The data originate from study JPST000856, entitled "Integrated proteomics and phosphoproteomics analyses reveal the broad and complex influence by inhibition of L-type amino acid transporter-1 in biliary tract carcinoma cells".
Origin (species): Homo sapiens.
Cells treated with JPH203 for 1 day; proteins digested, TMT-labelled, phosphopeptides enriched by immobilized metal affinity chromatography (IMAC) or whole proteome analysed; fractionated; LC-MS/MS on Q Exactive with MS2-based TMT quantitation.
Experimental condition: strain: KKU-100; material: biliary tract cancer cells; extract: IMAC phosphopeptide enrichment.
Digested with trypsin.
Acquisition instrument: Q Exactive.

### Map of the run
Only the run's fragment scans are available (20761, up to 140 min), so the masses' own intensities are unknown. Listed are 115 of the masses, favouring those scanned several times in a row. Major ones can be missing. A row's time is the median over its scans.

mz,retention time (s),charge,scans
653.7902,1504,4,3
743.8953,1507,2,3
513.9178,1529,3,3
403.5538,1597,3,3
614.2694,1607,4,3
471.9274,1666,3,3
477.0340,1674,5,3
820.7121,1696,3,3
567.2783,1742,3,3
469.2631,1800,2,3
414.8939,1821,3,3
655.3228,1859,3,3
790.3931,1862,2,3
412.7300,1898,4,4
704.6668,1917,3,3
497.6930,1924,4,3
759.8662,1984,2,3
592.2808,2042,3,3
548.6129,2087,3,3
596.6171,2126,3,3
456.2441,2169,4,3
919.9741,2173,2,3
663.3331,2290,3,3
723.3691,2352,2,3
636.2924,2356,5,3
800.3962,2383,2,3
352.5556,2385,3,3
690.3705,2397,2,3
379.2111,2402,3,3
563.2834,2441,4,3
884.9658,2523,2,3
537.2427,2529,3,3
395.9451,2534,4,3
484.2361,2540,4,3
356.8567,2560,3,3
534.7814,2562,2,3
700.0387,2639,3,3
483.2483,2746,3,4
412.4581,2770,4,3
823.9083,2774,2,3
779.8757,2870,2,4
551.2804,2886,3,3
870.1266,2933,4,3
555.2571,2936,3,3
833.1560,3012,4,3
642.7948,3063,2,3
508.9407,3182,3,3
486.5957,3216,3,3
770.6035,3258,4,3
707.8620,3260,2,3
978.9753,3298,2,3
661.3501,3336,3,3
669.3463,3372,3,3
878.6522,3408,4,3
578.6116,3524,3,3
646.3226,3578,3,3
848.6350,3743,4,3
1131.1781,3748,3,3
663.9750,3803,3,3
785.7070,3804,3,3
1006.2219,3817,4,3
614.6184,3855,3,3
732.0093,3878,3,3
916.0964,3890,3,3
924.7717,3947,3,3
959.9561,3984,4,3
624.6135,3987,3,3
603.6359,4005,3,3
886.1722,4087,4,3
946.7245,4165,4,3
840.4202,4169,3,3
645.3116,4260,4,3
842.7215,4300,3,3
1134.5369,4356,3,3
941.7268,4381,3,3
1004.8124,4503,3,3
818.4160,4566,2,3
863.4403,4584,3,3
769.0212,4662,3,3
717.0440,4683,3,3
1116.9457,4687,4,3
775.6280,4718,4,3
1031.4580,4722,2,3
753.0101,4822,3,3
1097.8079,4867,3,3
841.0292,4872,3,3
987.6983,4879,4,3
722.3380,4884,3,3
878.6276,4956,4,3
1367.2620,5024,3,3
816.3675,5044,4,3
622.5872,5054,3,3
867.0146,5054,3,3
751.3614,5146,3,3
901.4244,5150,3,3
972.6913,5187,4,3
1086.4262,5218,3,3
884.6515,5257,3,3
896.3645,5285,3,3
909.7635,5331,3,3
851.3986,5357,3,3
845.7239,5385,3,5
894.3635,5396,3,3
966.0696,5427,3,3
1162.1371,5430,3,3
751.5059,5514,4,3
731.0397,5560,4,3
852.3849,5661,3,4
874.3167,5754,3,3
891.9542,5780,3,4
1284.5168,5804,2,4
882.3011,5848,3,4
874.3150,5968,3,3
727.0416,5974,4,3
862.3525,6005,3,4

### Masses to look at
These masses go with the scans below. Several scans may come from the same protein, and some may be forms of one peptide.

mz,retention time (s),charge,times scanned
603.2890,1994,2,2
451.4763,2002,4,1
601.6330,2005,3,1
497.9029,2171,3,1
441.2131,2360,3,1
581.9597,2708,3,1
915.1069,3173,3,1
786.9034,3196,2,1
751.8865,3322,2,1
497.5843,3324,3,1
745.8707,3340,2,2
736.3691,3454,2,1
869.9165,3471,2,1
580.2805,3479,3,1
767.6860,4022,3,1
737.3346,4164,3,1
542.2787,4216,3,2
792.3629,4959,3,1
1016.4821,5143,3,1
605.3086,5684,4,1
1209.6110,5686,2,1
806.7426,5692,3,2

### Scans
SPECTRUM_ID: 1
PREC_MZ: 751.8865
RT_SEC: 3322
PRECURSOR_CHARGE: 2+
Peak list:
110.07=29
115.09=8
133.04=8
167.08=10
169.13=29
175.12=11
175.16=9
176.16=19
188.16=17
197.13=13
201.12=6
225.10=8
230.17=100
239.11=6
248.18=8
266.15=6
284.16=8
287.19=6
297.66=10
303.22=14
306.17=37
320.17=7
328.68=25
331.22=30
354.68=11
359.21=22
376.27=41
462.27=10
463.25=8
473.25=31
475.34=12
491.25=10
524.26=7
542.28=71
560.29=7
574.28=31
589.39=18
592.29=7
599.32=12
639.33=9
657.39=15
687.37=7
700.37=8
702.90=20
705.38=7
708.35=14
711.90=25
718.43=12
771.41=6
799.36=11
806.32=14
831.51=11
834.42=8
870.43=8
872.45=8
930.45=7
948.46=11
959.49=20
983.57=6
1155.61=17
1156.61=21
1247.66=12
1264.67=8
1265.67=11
Explained peaks:
y1 376.27
y2 475.34
y3 589.39
y4 718.43
y5 831.51
b1 331.22
b2 491.25
b3-H3PO4 574.28
b4-H3PO4 687.37
b6-H3PO4 930.45
a1 303.22
a2 463.25
precursor-H3PO4 2+ 702.90
immonium C(cam) 133.04
cleaved tag 230.17
Candidates, best first:
1) (+229.16)-TC(+57.02)T(+79.97)LENVK(+229.16)	confident, 99%
Source protein: Glutamine--fructose-6-phosphate aminotransferase [isomerizing] 2 (GFPT2, O94808)

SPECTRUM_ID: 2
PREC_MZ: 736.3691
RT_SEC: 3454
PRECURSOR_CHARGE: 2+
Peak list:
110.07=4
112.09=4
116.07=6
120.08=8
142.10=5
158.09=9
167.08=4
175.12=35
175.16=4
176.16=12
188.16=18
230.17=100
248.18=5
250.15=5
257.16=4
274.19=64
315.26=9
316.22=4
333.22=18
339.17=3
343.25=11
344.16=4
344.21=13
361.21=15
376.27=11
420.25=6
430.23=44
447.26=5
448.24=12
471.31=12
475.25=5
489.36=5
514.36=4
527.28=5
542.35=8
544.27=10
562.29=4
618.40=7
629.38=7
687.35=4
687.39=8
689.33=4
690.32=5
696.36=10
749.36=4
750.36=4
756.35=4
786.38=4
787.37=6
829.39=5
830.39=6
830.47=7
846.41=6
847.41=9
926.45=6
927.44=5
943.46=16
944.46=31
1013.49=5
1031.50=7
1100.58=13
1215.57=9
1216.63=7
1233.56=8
Explained peaks:
y1 175.12
y2 274.19
b1 343.25
b2 471.31
b3 542.35
b4 629.38
y1-NH3 158.09
y2-NH3 257.16
b9-H3PO4 1100.58
a1 315.26
a3 514.36
immonium R-NH3 112.09
cleaved tag 230.17
Candidates, best first:
1) (+229.16)-LQASLS(+79.97)SSDVR	unlikely, 35%
2) (+229.16)-LQASLSS(+79.97)SDVR	unlikely, 35%
3) (+229.16)-LQASLSSS(+79.97)DVR	unlikely, 20%
The site of the modification is ambiguous.
Source protein: Protein Shroom2 (SHROOM2, Q13796)

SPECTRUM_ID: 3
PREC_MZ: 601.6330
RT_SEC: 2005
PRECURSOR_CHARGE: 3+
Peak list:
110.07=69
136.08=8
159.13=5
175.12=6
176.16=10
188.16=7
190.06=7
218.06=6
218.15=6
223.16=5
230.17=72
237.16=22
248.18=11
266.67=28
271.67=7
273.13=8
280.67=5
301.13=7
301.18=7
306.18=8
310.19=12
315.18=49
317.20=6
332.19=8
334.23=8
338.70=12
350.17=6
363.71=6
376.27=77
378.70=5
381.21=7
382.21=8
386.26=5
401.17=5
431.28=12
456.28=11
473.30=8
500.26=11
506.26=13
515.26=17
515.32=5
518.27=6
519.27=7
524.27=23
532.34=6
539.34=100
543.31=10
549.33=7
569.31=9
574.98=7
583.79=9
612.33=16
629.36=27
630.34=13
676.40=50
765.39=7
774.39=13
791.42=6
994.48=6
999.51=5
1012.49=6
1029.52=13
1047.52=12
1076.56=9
Explained peaks:
y1 376.27
y2 539.34
y3 676.40
y3 2+ 338.70
y4 791.42
y7 1076.56
b1 317.20
b2 473.30
b2 2+ 237.16
b3 2+ 280.67
y4-NH3 774.39
b2-NH3 456.28
b3-NH3 543.31
b3-H2O 2+ 271.67
b4-H3PO4 629.36
b4-H3PO4 2+ 315.18
b5-H3PO4 2+ 363.71
b8-H3PO4 1029.52
b8-H3PO4 2+ 515.26
b9-H3PO4 2+ 583.79
a3 532.34
internal-HY-CO 273.13
internal-HY 301.13
internal-PSTD 401.17
immonium H 110.07
immonium Y 136.08
cleaved tag 230.17
Candidates, best first:
1) (+229.16)-SRSS(+79.97)PSTDHYK(+229.16)	probable, 95%
Source protein: Protein Shroom2 (SHROOM2, Q13796)

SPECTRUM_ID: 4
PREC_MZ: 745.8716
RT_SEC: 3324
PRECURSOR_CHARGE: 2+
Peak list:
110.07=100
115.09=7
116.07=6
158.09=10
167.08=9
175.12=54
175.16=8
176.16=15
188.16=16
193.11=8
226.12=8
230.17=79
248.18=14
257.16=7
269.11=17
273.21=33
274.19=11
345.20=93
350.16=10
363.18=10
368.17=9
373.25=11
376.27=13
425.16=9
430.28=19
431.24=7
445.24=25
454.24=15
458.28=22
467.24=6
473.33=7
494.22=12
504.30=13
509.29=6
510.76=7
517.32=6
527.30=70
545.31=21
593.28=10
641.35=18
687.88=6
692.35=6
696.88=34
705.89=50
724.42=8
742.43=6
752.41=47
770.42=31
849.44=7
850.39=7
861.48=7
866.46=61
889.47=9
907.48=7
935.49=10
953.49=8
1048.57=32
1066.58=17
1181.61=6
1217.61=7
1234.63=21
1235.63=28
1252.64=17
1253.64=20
Explained peaks:
y1 175.12
y2 274.19
y3 373.25
y4 504.30
y5 641.35
y7 866.46
b1 345.20
b2 458.28
b5 850.39
y1-NH3 158.09
y2-NH3 257.16
y7-NH3 849.44
y8-H3PO4 935.49
y9-H3PO4 1048.57
b3-H3PO4 527.30
b5-H3PO4 752.41
b6-H3PO4 889.47
b6-H3PO4 2+ 445.24
b7-H3PO4 2+ 510.76
a2 430.28
precursor-H3PO4 2+ 696.88
internal-PQ 226.12
internal-HM 269.11
internal-PQH 363.18
internal-HMV 368.17
internal-HMVV 467.24
internal-PQHM 494.22
internal-PQHMV 593.28
internal-PQHMVV 692.35
immonium H 110.07
cleaved tag 230.17
Candidates, best first:
1) (+229.16)-DLS(+79.97)PQHMVVR	confident, 99%
Source protein: Histidine--tRNA ligase, mitochondrial (HARS2, P49590)

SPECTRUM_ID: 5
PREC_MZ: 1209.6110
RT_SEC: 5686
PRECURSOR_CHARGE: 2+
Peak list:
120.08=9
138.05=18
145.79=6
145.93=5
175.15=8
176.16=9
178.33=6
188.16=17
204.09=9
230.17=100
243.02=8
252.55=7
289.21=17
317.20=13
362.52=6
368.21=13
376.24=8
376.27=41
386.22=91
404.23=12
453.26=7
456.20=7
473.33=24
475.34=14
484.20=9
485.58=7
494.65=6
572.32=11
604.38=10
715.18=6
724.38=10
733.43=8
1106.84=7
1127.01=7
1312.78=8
Explained peaks:
y1 376.27
y2 475.34
y3 604.38
y4 733.43
b1 317.20
b2 404.23
b4 572.32
y10-H2O 2+ 724.38
b2-H2O 386.22
a1 289.21
a2 376.24
immonium F 120.08
cleaved tag 230.17
Candidates, best first:
1) (+229.16)-SSPAT(+79.97)SLFVELDEEEVK(+229.16)	possible, 50%
2) (+229.16)-SSPATS(+79.97)LFVELDEEEVK(+229.16)	unlikely, 35%
3) anything else	unlikely, 15%
The site of the modification is ambiguous.
Source protein: Bcl-2-like protein 13 (BCL2L13, Q9BXK5)

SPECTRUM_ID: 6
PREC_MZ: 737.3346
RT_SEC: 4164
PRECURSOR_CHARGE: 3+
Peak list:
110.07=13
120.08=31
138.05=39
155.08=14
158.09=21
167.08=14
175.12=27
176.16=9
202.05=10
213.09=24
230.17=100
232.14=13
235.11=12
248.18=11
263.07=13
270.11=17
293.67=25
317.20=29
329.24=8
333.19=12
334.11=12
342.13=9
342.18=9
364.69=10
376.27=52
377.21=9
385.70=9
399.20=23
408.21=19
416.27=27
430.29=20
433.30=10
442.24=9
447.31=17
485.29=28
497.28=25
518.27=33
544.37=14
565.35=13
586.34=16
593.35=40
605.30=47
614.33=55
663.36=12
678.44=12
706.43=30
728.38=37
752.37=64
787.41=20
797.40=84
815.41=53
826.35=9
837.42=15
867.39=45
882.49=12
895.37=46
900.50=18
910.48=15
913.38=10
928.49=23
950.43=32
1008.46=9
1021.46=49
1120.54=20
Explained peaks:
y1 175.12
y2 232.14
y3 333.19
y5 518.27
y6 605.30
y7 752.37
y8 867.39
b1 317.20
b2 416.27
b5 826.35
b6 913.38
y1-NH3 158.09
y9-CH4SO 950.43
y10-CH4SO 1021.46
y11-CH4SO 1120.54
b3-H3PO4 485.29
b4-H3PO4 614.33
b5-H3PO4 728.38
b6-H3PO4 815.41
b6-H2O 895.37
b7-H3PO4 928.49
b7-H2O 1008.46
internal-AM(+15.99)D 334.11
immonium F 120.08
cleaved tag 230.17
Candidates, best first:
1) (+229.16)-SVS(+79.97)ENSLVAM(+15.99)DFSGQTGR	confident, 99%
Source protein: Growth factor receptor-bound protein 10 (GRB10, Q13322)

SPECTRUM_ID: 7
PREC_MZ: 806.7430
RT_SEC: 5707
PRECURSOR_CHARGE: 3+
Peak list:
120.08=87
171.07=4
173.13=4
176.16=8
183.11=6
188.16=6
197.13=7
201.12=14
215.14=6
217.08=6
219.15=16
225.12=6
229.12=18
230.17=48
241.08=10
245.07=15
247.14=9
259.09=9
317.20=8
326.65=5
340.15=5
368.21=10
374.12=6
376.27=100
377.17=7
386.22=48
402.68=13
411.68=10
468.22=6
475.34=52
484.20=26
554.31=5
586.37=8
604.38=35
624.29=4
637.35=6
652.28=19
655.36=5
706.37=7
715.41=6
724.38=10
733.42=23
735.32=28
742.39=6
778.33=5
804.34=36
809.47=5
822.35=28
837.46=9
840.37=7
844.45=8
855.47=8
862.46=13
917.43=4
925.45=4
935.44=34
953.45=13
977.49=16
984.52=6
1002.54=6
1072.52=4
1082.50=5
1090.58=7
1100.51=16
Explained peaks:
y1 376.27
y2 475.34
y3 604.38
y4 733.42
y5 862.46
y6 977.49
y7 1090.58
b1 317.20
b2 484.20
b4 652.28
b6 840.37
b7 953.45
b8 1100.51
y3-H2O 586.37
y4-H2O 715.41
y5-H2O 844.45
y10-H2O 2+ 724.38
b2-H3PO4 386.22
b4-H3PO4 554.31
b5-H3PO4 655.36
b5-H2O 735.32
b6-H3PO4 742.39
b6-H2O 822.35
b7-H3PO4 855.47
b7-H2O 935.44
b8-H3PO4 1002.54
b8-H2O 1082.50
a4 624.29
a7 925.45
a8 1072.52
internal-SL-CO 173.13
internal-SL-H2O 183.11
internal-SL 201.12
internal-DE-CO 217.08
internal-FV-CO 219.15
internal-VE 229.12
internal-EE-H2O 241.08
internal-DE 245.07
internal-FV 247.14
internal-EE 259.09
internal-DEE 374.12
immonium F 120.08
cleaved tag 230.17
Candidates, best first:
1) (+229.16)-SS(+79.97)PATSLFVELDEEEVK(+229.16)	confident, 99%
Source protein: Bcl-2-like protein 13 (BCL2L13, Q9BXK5)

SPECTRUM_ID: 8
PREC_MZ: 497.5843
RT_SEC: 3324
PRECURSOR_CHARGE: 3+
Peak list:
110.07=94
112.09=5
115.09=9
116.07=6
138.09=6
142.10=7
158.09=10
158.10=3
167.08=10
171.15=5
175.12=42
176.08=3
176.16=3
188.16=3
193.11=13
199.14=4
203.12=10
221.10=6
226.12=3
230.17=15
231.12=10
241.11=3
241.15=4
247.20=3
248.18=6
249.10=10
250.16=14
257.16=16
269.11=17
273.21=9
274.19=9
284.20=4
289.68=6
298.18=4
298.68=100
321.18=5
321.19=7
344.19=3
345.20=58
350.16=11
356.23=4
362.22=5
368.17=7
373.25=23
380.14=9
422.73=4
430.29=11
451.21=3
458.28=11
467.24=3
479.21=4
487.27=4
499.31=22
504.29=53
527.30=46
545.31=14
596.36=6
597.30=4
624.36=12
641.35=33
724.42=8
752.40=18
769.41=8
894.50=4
The same neutral mass as scan 4, at another charge and at about the same time. Shared peaks include that scan's b1, b2, y1, y2, y3, y4 and y5.
Explained peaks:
y1 175.12
y2 274.19
y3 373.25
y4 504.29
y5 641.35
y5 2+ 321.18
y6 769.41
b1 345.20
b2 458.28
y1-NH3 158.09
y2-NH3 257.16
y3-NH3 356.23
y4-NH3 487.27
b3-H3PO4 527.30
b4-H3PO4 624.36
a2 430.29
internal-VV-CO 171.15
internal-VV 199.14
internal-MV-CO 203.12
internal-PQ 226.12
internal-MV 231.12
internal-HM-CO 241.11
internal-HM 269.11
internal-HMV 368.17
internal-HMVV 467.24
immonium H 110.07
immonium R-NH3 112.09
cleaved tag 230.17
Candidates, best first:
1) (+229.16)-DLS(+79.97)PQHMVVR	confident, 99%
Source protein: Histidine--tRNA ligase, mitochondrial (HARS2, P49590)

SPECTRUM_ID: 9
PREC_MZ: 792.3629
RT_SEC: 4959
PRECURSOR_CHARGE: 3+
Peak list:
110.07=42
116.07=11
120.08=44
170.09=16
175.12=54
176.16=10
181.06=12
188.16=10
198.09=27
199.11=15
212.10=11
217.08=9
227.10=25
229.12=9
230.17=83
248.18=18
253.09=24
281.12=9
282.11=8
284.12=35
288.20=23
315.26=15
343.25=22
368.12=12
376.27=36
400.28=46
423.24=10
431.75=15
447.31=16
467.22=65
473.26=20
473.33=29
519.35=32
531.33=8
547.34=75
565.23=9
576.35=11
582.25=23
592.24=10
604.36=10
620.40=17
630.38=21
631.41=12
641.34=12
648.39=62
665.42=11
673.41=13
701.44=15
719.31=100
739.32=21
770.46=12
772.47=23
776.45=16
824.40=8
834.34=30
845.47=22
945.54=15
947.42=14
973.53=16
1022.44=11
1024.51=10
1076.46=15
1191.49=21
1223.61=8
Explained peaks:
y1 175.12
y3 467.22
y4 582.25
y5 719.31
y6 834.34
y7 947.42
y8 1076.46
y9 1191.49
b1 343.25
b2 400.28
b3 547.34
b4 648.39
b5 776.45
y4-NH3 565.23
b4-H2O 630.38
b6-H3PO4 845.47
b7-H3PO4 973.53
a1 315.26
a3 519.35
a4 620.40
internal-ID 229.12
internal-DH 253.09
internal-DHD 368.12
immonium H 110.07
immonium F 120.08
cleaved tag 230.17
Candidates, best first:
1) (+229.16)-LGFTQS(+79.97)QIDEIDHDYER	confident, 99%
Source protein: Receptor-interacting serine/threonine-protein kinase 1 (RIPK1, Q13546)

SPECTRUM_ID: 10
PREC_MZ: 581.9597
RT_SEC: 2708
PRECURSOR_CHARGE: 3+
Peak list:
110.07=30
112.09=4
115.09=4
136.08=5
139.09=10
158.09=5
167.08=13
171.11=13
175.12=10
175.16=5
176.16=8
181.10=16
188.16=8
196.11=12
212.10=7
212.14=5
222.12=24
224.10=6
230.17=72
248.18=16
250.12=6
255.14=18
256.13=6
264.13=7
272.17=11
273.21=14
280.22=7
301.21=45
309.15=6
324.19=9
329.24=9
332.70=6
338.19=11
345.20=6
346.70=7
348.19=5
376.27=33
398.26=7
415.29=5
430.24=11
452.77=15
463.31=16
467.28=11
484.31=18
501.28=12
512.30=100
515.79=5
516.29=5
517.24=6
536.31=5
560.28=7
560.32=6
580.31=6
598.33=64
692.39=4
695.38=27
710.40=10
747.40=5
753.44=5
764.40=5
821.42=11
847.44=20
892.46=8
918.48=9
Explained peaks:
y1 175.12
y2 272.17
y4 430.24
y5 501.28
y6 598.33
y7 695.38
y7 2+ 348.19
b1 301.21
b2 398.26
b3 512.30
b5 710.40
y1-NH3 158.09
y2-NH3 255.14
b5-H2O 692.39
a1 273.21
a3 484.31
internal-PN 212.10
internal-PAS 256.13
internal-PNP 309.15
immonium R-NH3 112.09
cleaved tag 230.17
Candidates, best first:
1) (+229.16)-APNPTATS(+79.97)PPASAPR	probable, 90%
2) (+229.16)-APNPTAT(+79.97)SPPASAPR	unlikely, 5%
The site of the modification is ambiguous.
Source protein: Coiled-coil domain-containing protein 71 (CCDC71, Q8IV32)

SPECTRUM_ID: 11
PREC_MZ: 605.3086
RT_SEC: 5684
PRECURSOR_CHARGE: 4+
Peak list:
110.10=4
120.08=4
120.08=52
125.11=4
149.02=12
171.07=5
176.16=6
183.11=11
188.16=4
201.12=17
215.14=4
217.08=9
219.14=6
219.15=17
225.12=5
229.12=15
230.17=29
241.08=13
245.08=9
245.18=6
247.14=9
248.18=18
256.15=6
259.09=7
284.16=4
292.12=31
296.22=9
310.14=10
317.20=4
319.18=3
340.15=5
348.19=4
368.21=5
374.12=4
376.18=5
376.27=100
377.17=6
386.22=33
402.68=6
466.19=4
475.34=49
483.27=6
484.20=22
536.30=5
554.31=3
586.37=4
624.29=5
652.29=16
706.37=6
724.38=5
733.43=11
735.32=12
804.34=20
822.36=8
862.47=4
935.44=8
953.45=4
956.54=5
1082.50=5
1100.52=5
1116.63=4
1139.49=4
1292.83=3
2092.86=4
Same neutral mass as scan 7, in a different charge state and at about the same time. Recurring here: that scan's b2, b4, b7, b8, y1, y2, y4 and y5.
Explained peaks:
y1 376.27
y2 475.34
y4 733.43
y5 862.47
b1 317.20
b2 484.20
b4 652.29
b7 953.45
b8 1100.52
y3-H2O 586.37
y10-H2O 2+ 724.38
b2-H3PO4 386.22
b2-H2O 466.19
b3-H3PO4 483.27
b4-H3PO4 554.31
b5-H2O 735.32
b6-H2O 822.36
b7-H2O 935.44
b8-H2O 1082.50
a4 624.29
internal-SL-H2O 183.11
internal-SL 201.12
internal-DE-CO 217.08
internal-FV-CO 219.15
internal-VE 229.12
internal-EE-H2O 241.08
internal-DE 245.08
internal-FV 247.14
internal-EE 259.09
internal-SLF 348.19
internal-DEE 374.12
internal-FVE 376.18
immonium F 120.08
cleaved tag 230.17
Candidates, best first:
1) (+229.16)-SS(+79.97)PATSLFVELDEEEVK(+229.16)	confident, 98%
Source protein: Bcl-2-like protein 13 (BCL2L13, Q9BXK5)

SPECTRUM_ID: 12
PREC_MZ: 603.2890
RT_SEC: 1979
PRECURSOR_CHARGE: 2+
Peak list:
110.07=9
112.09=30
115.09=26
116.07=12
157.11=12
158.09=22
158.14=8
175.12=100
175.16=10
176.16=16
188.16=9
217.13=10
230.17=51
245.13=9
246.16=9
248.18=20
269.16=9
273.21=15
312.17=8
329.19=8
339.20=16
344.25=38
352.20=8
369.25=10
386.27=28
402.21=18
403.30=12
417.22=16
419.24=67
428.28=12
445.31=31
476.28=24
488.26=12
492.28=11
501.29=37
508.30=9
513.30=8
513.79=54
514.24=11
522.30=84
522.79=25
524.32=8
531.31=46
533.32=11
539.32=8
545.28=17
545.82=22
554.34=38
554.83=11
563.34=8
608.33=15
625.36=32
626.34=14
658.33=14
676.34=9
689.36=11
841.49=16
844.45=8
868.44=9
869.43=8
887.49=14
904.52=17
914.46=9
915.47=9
Explained peaks:
y1 175.12
y3 419.24
b1 386.27
y1-H2O 157.11
y1-NH3 158.09
y3-NH3 402.21
y4-H3PO4 488.26
b4-H3PO4 689.36
a2 445.31
immonium R-NH3 112.09
cleaved tag 230.17
Candidates, best first:
1) (+229.16)-RSM(+15.99)S(+79.97)PFR	probable, 95%
Source protein: Membrane-associated tyrosine- and threonine-specific cdc2-inhibitory kinase (PKMYT1, Q99640)

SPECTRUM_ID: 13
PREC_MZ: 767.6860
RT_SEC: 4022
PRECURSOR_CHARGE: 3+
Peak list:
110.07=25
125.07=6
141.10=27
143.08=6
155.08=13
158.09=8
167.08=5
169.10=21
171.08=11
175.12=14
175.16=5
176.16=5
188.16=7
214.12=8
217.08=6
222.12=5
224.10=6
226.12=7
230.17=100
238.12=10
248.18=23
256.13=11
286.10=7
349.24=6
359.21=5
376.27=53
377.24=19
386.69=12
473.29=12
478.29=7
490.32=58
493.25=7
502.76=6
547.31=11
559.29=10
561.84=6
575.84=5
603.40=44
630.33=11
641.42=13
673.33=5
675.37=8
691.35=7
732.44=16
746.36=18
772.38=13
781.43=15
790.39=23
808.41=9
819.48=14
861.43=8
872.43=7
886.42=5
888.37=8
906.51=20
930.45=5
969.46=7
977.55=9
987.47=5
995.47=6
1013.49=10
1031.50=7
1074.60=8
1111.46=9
Explained peaks:
y1 376.27
y2 490.32
y3 603.40
y4 732.44
y5 819.48
y6 906.51
y7 977.55
y8 1074.60
b1 377.24
b2 478.29
b5 888.37
y2-NH3 473.29
b3-H3PO4 547.31
b4-H3PO4 675.37
b5-H3PO4 790.39
b6-H3PO4 861.43
a1 349.24
internal-PAS-H2O 238.12
internal-PAS 256.13
cleaved tag 230.17
Candidates, best first:
1) (+229.16)-FTS(+79.97)QDAST(+79.97)PASSELNK(+229.16)	likely, 65%
2) (+229.16)-FTS(+79.97)QDAS(+79.97)TPASSELNK(+229.16)	unlikely, 30%
The site of the modification is ambiguous.
Source protein: Claspin (CLSPN, Q9HAW4)

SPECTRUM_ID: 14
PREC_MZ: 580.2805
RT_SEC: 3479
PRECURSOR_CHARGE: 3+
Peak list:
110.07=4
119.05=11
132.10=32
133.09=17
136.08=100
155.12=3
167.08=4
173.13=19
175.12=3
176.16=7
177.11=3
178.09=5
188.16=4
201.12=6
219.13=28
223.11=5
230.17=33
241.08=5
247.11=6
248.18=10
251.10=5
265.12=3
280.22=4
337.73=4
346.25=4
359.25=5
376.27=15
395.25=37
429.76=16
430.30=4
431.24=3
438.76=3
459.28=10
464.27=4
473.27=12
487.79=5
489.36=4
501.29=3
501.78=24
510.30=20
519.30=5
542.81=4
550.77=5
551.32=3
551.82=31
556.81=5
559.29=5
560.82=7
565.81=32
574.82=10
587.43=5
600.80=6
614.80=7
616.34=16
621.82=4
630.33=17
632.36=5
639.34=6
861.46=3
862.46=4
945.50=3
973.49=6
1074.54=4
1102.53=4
Explained peaks:
y1 132.10
y2 219.13
b1 587.43
b2 2+ 337.73
b3 2+ 395.25
b6 2+ 550.77
b7 2+ 614.80
y2-H2O 201.12
b4-H3PO4 2+ 429.76
b5-H3PO4 2+ 473.27
b6-H3PO4 2+ 501.78
b7-H3PO4 2+ 565.81
b8-H3PO4 2+ 630.33
internal-YS-CO 223.11
internal-YS 251.10
immonium Y 136.08
cleaved tag 230.17
Candidates, best first:
1) (+229.16)-K(+229.16)SDS(+79.97)SGQEYSL	likely, 65%
2) (+229.16)-K(+229.16)SDSS(+79.97)GQEYSL	unlikely, 30%
The site of the modification is ambiguous.
Source protein: BTB/POZ domain-containing protein KCTD3 (KCTD3, Q9Y597)

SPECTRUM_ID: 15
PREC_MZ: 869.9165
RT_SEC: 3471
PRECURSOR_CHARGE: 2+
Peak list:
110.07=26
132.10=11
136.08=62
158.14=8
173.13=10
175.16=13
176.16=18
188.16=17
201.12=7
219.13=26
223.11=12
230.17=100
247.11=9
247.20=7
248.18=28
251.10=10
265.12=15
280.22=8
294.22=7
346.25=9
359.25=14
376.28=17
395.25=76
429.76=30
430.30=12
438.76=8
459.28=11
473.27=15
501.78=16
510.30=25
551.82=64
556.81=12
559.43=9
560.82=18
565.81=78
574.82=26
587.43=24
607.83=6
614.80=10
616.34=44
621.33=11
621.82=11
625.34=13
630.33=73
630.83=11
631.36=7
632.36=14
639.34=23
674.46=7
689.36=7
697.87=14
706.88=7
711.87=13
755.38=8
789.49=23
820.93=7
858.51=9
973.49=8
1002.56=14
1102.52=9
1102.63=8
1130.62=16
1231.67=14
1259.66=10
Explained peaks:
y1 132.10
y2 219.13
b1 587.43
b2 674.46
b3 789.49
b7 2+ 614.80
y2-H2O 201.12
b4-H3PO4 858.51
b5-H3PO4 2+ 473.27
b6-H3PO4 1002.56
b6-H3PO4 2+ 501.78
b7-H3PO4 1130.62
b7-H3PO4 2+ 565.81
b8-H3PO4 1259.66
b8-H3PO4 2+ 630.33
b9-H3PO4 2+ 711.87
b10-H3PO4 2+ 755.38
a1 559.43
precursor-H3PO4 2+ 820.93
immonium Y 136.08
cleaved tag 230.17
Candidates, best first:
1) (+229.16)-K(+229.16)SDS(+79.97)SGQEYSL	possible, 55%
2) (+229.16)-K(+229.16)SDSS(+79.97)GQEYSL	possible, 45%
The site of the modification is ambiguous.
Source protein: BTB/POZ domain-containing protein KCTD3 (KCTD3, Q9Y597)

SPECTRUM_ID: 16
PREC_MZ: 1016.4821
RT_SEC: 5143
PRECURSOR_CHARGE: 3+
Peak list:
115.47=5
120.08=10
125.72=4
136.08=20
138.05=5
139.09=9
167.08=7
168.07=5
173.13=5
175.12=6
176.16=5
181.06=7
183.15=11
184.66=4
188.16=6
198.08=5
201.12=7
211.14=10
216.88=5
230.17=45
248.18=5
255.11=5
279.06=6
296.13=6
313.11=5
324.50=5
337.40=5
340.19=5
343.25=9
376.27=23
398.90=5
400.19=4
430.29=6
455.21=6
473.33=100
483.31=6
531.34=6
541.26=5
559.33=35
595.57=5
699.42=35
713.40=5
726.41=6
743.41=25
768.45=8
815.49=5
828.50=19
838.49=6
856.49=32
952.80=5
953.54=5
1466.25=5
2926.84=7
Explained peaks:
y1 376.27
y2 473.33
y4 699.42
b1 343.25
b2 430.29
b3 559.33
b5 743.41
b6 856.49
y5-H3PO4 768.45
b6-H2O 838.49
a3 531.34
a6 828.50
internal-SL-CO 173.13
internal-LP-CO 183.15
internal-SL 201.12
internal-LP 211.14
internal-PIE 340.19
internal-PIED 455.21
immonium Y 136.08
cleaved tag 230.17
Candidates, best first:
1) (+229.16)-LSEPSLPIEDSQDLY(+79.97)NAS(+79.97)PEPK(+229.16)	likely, 65%
2) (+229.16)-LSEPSLPIEDS(+79.97)QDLYNAS(+79.97)PEPK(+229.16)	unlikely, 25%
The site of the modification is ambiguous.
Source protein: Claspin (CLSPN, Q9HAW4)

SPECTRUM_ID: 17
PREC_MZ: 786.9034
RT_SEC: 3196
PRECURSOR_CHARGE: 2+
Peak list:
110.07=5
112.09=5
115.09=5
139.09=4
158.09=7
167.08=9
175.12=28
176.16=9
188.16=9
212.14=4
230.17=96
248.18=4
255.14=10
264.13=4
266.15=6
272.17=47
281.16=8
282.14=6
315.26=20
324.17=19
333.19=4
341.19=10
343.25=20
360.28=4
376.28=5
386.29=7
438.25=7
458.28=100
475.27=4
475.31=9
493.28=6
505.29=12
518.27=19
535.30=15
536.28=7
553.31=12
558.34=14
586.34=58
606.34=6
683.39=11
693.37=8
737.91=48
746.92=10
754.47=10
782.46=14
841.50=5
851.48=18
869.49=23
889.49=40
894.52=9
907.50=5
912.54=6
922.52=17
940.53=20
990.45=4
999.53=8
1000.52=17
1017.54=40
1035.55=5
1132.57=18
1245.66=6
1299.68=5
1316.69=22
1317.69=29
Explained peaks:
y1 175.12
y2 272.17
b1 343.25
b2 458.28
b3 586.34
b4 683.39
b5 782.46
b6 869.49
b7 940.53
y1-NH3 158.09
y2-NH3 255.14
y3-H3PO4 341.19
y4-H3PO4 438.25
y5-H3PO4 535.30
y6-H3PO4 606.34
y7-H3PO4 693.37
y9-H3PO4 889.49
y10-H3PO4 1017.54
y11-H3PO4 1132.57
b6-H2O 851.48
b7-H2O 922.52
a1 315.26
a3 558.34
a5 754.47
a6 841.50
a7 912.54
precursor-H3PO4 2+ 737.91
internal-APP 266.15
immonium R-NH3 112.09
cleaved tag 230.17
Candidates, best first:
1) (+229.16)-LDQPVSAPPS(+79.97)PR	confident, 99%
Source protein: Coiled-coil domain-containing protein 6 (CCDC6, Q16204)

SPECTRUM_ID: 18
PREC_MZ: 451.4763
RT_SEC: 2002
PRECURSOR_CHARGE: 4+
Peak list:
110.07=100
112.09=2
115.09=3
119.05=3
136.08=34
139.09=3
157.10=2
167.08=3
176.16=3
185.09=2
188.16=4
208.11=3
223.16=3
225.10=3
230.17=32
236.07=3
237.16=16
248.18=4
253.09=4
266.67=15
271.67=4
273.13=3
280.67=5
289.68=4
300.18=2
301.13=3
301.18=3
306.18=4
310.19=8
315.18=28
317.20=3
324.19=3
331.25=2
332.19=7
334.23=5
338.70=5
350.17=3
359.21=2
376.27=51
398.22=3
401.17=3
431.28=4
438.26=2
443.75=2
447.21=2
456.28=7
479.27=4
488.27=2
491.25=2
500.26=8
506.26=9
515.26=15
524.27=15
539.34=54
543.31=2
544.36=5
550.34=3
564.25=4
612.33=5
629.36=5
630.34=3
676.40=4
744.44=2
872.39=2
The same neutral mass as scan 3, at another charge and at about the same time. The peaks in common include that scan's b1, b2 2+, b3 2+, y1, y2, y3 and y3 2+.
Explained peaks:
y1 376.27
y2 539.34
y3 676.40
y3 2+ 338.70
b1 317.20
b2 2+ 237.16
b3 2+ 280.67
b8 2+ 564.25
b2-NH3 456.28
b3-NH3 543.31
b3-H2O 2+ 271.67
b4-H3PO4 629.36
b4-H3PO4 2+ 315.18
b6-H2O 2+ 447.21
b8-H3PO4 2+ 515.26
internal-PS-CO 157.10
internal-PS-H2O 167.08
internal-PS 185.09
internal-DH-CO 225.10
internal-DH 253.09
internal-HY-CO 273.13
internal-HY 301.13
internal-PSTD 401.17
immonium H 110.07
immonium R-NH3 112.09
immonium Y 136.08
cleaved tag 230.17
Candidates, best first:
1) (+229.16)-SRSS(+79.97)PSTDHYK(+229.16)	likely, 80%
2) (+229.16)-SRSSPS(+79.97)TDHYK(+229.16)	unlikely, 10%
The site of the modification is ambiguous.
Source protein: Protein Shroom2 (SHROOM2, Q13796)

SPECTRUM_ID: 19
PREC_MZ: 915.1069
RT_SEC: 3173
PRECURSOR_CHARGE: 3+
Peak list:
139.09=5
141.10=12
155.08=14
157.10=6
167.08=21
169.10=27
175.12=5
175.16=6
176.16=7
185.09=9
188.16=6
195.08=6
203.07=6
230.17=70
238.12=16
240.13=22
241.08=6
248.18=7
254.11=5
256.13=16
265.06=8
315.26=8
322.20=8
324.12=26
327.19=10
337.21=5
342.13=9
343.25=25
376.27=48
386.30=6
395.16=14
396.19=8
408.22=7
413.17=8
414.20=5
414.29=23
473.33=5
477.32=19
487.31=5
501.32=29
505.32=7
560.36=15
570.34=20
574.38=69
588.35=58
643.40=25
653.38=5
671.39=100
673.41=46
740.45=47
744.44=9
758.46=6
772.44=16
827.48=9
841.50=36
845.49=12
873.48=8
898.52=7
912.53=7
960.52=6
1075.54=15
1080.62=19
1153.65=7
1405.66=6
Explained peaks:
y1 376.27
y2 477.32
y3 574.38
b1 343.25
b2 414.29
b3 501.32
b4 588.35
b6 772.44
b7 873.48
b8 960.52
b9 1075.54
b13 1405.66
y4-H3PO4 643.40
y4-H3PO4 2+ 322.20
y5-H3PO4 740.45
y6-H3PO4 827.48
y7-H3PO4 898.52
y10-H3PO4 1153.65
b4-H2O 570.34
a1 315.26
a2 386.30
a3 473.33
a4 560.36
a6 744.44
a7 845.49
internal-PG 155.08
internal-SP-CO 157.10
internal-SP-H2O 167.08
internal-SP 185.09
internal-SD 203.07
internal-PGT-H2O 238.12
internal-PGT 256.13
internal-PS(+79.97) 265.06
internal-PGTAS 414.20
cleaved tag 230.17
Candidates, best first:
1) (+229.16)-LASSPSTSDGGTDSPGTASPS(+79.97)PTK(+229.16)	probable, 95%
Source protein: BTB/POZ domain-containing protein KCTD3 (KCTD3, Q9Y597)

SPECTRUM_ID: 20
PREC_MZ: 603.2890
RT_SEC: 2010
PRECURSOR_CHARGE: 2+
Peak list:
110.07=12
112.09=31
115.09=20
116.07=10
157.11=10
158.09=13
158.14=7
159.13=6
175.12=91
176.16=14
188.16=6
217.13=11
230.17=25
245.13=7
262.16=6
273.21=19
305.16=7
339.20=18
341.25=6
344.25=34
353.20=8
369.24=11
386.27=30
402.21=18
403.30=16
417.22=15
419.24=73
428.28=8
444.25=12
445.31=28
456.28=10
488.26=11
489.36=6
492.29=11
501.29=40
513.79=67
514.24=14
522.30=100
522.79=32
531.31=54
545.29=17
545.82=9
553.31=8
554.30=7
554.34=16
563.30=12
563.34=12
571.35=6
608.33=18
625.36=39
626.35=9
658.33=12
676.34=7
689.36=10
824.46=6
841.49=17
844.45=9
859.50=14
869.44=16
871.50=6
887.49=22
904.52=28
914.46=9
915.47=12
The same precursor as scan 12. Recurring here: that scan's b1, y1 and y3.
Explained peaks:
y1 175.12
y3 419.24
b1 386.27
y1-H2O 157.11
y1-NH3 158.09
y2-NH3 305.16
y3-NH3 402.21
y4-H3PO4 488.26
b2-NH3 456.28
b4-H3PO4 689.36
a2 445.31
precursor-H3PO4 2+ 554.30
immonium R-NH3 112.09
cleaved tag 230.17
Candidates, best first:
1) (+229.16)-RSM(+15.99)S(+79.97)PFR	probable, 95%
Source protein: Membrane-associated tyrosine- and threonine-specific cdc2-inhibitory kinase (PKMYT1, Q99640)

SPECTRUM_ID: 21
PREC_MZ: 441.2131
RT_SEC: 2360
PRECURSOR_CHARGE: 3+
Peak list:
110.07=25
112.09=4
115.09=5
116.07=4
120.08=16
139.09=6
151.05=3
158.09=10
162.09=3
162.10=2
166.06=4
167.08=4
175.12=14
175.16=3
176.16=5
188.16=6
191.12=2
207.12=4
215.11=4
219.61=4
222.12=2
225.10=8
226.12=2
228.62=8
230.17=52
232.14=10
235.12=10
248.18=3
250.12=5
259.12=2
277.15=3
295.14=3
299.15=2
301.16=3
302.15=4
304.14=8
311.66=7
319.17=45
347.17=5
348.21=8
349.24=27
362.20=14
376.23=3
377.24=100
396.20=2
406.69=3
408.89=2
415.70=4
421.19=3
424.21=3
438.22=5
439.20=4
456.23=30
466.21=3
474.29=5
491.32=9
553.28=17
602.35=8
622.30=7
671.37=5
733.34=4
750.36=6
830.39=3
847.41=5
Explained peaks:
y1 175.12
y2 232.14
y3 319.17
y4 456.23
y4 2+ 228.62
y5 553.28
y5 2+ 277.15
b1 377.24
b2 474.29
b3 602.35
y1-NH3 158.09
y2-NH3 215.11
y3-H2O 301.16
y3-NH3 302.15
y4-H2O 438.22
y4-NH3 439.20
y4-H2O 2+ 219.61
y6-H3PO4 622.30
y6-H3PO4 2+ 311.66
y7-H3PO4 750.36
y8-H3PO4 847.41
y8-H3PO4 2+ 424.21
b4-H3PO4 671.37
a1 349.24
internal-PH-CO 207.12
internal-HS 225.10
internal-PQ 226.12
internal-PH 235.12
immonium H 110.07
immonium R-NH3 112.09
immonium F 120.08
cleaved tag 230.17
Candidates, best first:
1) (+229.16)-FPQS(+79.97)PHSGR	confident, 99%
Source protein: Protein Shroom2 (SHROOM2, Q13796)

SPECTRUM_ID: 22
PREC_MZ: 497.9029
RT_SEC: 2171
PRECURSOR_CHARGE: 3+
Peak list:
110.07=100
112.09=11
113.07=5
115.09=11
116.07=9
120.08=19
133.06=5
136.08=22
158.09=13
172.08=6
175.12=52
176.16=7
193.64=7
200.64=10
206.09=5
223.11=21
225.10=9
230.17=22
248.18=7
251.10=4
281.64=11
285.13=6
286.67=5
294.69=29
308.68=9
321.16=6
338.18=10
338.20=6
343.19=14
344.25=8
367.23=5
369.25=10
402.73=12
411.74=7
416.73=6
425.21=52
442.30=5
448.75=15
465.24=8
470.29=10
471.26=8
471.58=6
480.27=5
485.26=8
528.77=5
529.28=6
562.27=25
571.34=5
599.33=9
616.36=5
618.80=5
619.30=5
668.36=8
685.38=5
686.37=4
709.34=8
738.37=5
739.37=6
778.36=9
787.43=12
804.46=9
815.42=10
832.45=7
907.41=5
Explained peaks:
y1 175.12
y2 338.18
y3 425.21
y4 562.27
y4 2+ 281.64
y5 709.34
b1 2+ 193.64
b3 616.36
b3 2+ 308.68
y1-NH3 158.09
y2-NH3 321.16
y6-H3PO4 778.36
y7-H3PO4 907.41
b2-NH3 470.29
b3-NH3 599.33
b4-H3PO4 685.38
b4-H3PO4 2+ 343.19
b5-H3PO4 832.45
b5-H3PO4 2+ 416.73
b6-H3PO4 2+ 485.26
b7-H3PO4 2+ 528.77
precursor-H3PO4 3+ 465.24
internal-SY-CO 223.11
internal-HS 225.10
internal-SY 251.10
internal-FH 285.13
immonium H 110.07
immonium R-NH3 112.09
immonium F 120.08
immonium Y 136.08
cleaved tag 230.17
b7-H3PO4 2+ isotope 529.28
Candidates, best first:
1) (+229.16)-RTES(+79.97)FHSYR	confident, 98%
Source protein: BTB/POZ domain-containing protein KCTD3 (KCTD3, Q9Y597)

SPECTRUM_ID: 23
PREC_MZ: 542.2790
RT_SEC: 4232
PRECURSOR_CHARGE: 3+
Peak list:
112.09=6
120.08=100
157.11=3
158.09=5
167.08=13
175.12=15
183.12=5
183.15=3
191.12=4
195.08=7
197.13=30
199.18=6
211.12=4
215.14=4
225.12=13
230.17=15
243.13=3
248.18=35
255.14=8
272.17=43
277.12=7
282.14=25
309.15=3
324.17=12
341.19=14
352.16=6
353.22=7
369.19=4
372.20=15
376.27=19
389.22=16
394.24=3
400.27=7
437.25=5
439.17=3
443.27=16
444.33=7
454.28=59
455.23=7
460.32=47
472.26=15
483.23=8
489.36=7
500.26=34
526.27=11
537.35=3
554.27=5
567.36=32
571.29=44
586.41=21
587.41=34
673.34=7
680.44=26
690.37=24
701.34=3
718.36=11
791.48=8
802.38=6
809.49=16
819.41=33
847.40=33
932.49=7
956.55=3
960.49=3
Explained peaks: no assignments
Candidates, best first: not identified

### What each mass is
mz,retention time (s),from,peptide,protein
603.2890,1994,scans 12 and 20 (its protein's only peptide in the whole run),(+229.16)-RSM(+15.99)S(+79.97)PFR,PKMYT1 (rests on one peptide)
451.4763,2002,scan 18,(+229.16)-SRSS(+79.97)PSTDHYK(+229.16) (site uncertain),SHROOM2
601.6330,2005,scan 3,(+229.16)-SRSS(+79.97)PSTDHYK(+229.16),SHROOM2
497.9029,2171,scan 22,(+229.16)-RTES(+79.97)FHSYR,KCTD3
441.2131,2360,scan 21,(+229.16)-FPQS(+79.97)PHSGR,SHROOM2
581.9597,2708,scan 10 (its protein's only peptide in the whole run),(+229.16)-APNPTATS(+79.97)PPASAPR (site uncertain),CCDC71 (rests on one peptide)
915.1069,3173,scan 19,(+229.16)-LASSPSTSDGGTDSPGTASPS(+79.97)PTK(+229.16),KCTD3
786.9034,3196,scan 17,(+229.16)-LDQPVSAPPS(+79.97)PR,CCDC6
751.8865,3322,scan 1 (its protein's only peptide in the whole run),(+229.16)-TC(+57.02)T(+79.97)LENVK(+229.16),GFPT2 (rests on one peptide)
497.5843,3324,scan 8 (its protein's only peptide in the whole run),(+229.16)-DLS(+79.97)PQHMVVR,HARS2 (rests on one peptide)
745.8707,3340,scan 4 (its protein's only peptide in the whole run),(+229.16)-DLS(+79.97)PQHMVVR,HARS2 (rests on one peptide)
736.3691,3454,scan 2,(+229.16)-LQASLS(+79.97)SSDVR (site uncertain),SHROOM2
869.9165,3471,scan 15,(+229.16)-K(+229.16)SDS(+79.97)SGQEYSL (site uncertain),KCTD3
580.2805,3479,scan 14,(+229.16)-K(+229.16)SDS(+79.97)SGQEYSL (site uncertain),KCTD3
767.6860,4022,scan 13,(+229.16)-FTS(+79.97)QDAST(+79.97)PASSELNK(+229.16) (site uncertain),CLSPN
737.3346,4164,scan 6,(+229.16)-SVS(+79.97)ENSLVAM(+15.99)DFSGQTGR,GRB10
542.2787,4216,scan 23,unassigned,-
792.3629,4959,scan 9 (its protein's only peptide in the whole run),(+229.16)-LGFTQS(+79.97)QIDEIDHDYER,RIPK1 (rests on one peptide)
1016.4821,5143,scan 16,(+229.16)-LSEPSLPIEDSQDLY(+79.97)NAS(+79.97)PEPK(+229.16) (site uncertain),CLSPN
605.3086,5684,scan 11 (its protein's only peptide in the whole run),(+229.16)-SS(+79.97)PATSLFVELDEEEVK(+229.16),BCL2L13 (rests on one peptide)
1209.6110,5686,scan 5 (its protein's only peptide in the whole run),(+229.16)-SSPAT(+79.97)SLFVELDEEEVK(+229.16) (site uncertain),BCL2L13 (rests on one peptide)
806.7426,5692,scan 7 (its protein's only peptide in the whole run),(+229.16)-SS(+79.97)PATSLFVELDEEEVK(+229.16),BCL2L13 (rests on one peptide)

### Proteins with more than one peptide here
- Scans 2, 3, 18 and 21: 3 peptides of Protein Shroom2 (SHROOM2, Q13796). These scans cover residues 408-427 and 919-929 of its 1616 residues.
- Scans 13 and 16: 2 peptides of Claspin (CLSPN, Q9HAW4). These scans cover residues 829-850 and 948-963 of its 1339 residues.
- Scans 14, 15, 19 and 22: 3 peptides of BTB/POZ domain-containing protein KCTD3 (KCTD3, Q9Y597). These scans cover residues 661-669, 773-796 and 805-815 of its 815 residues.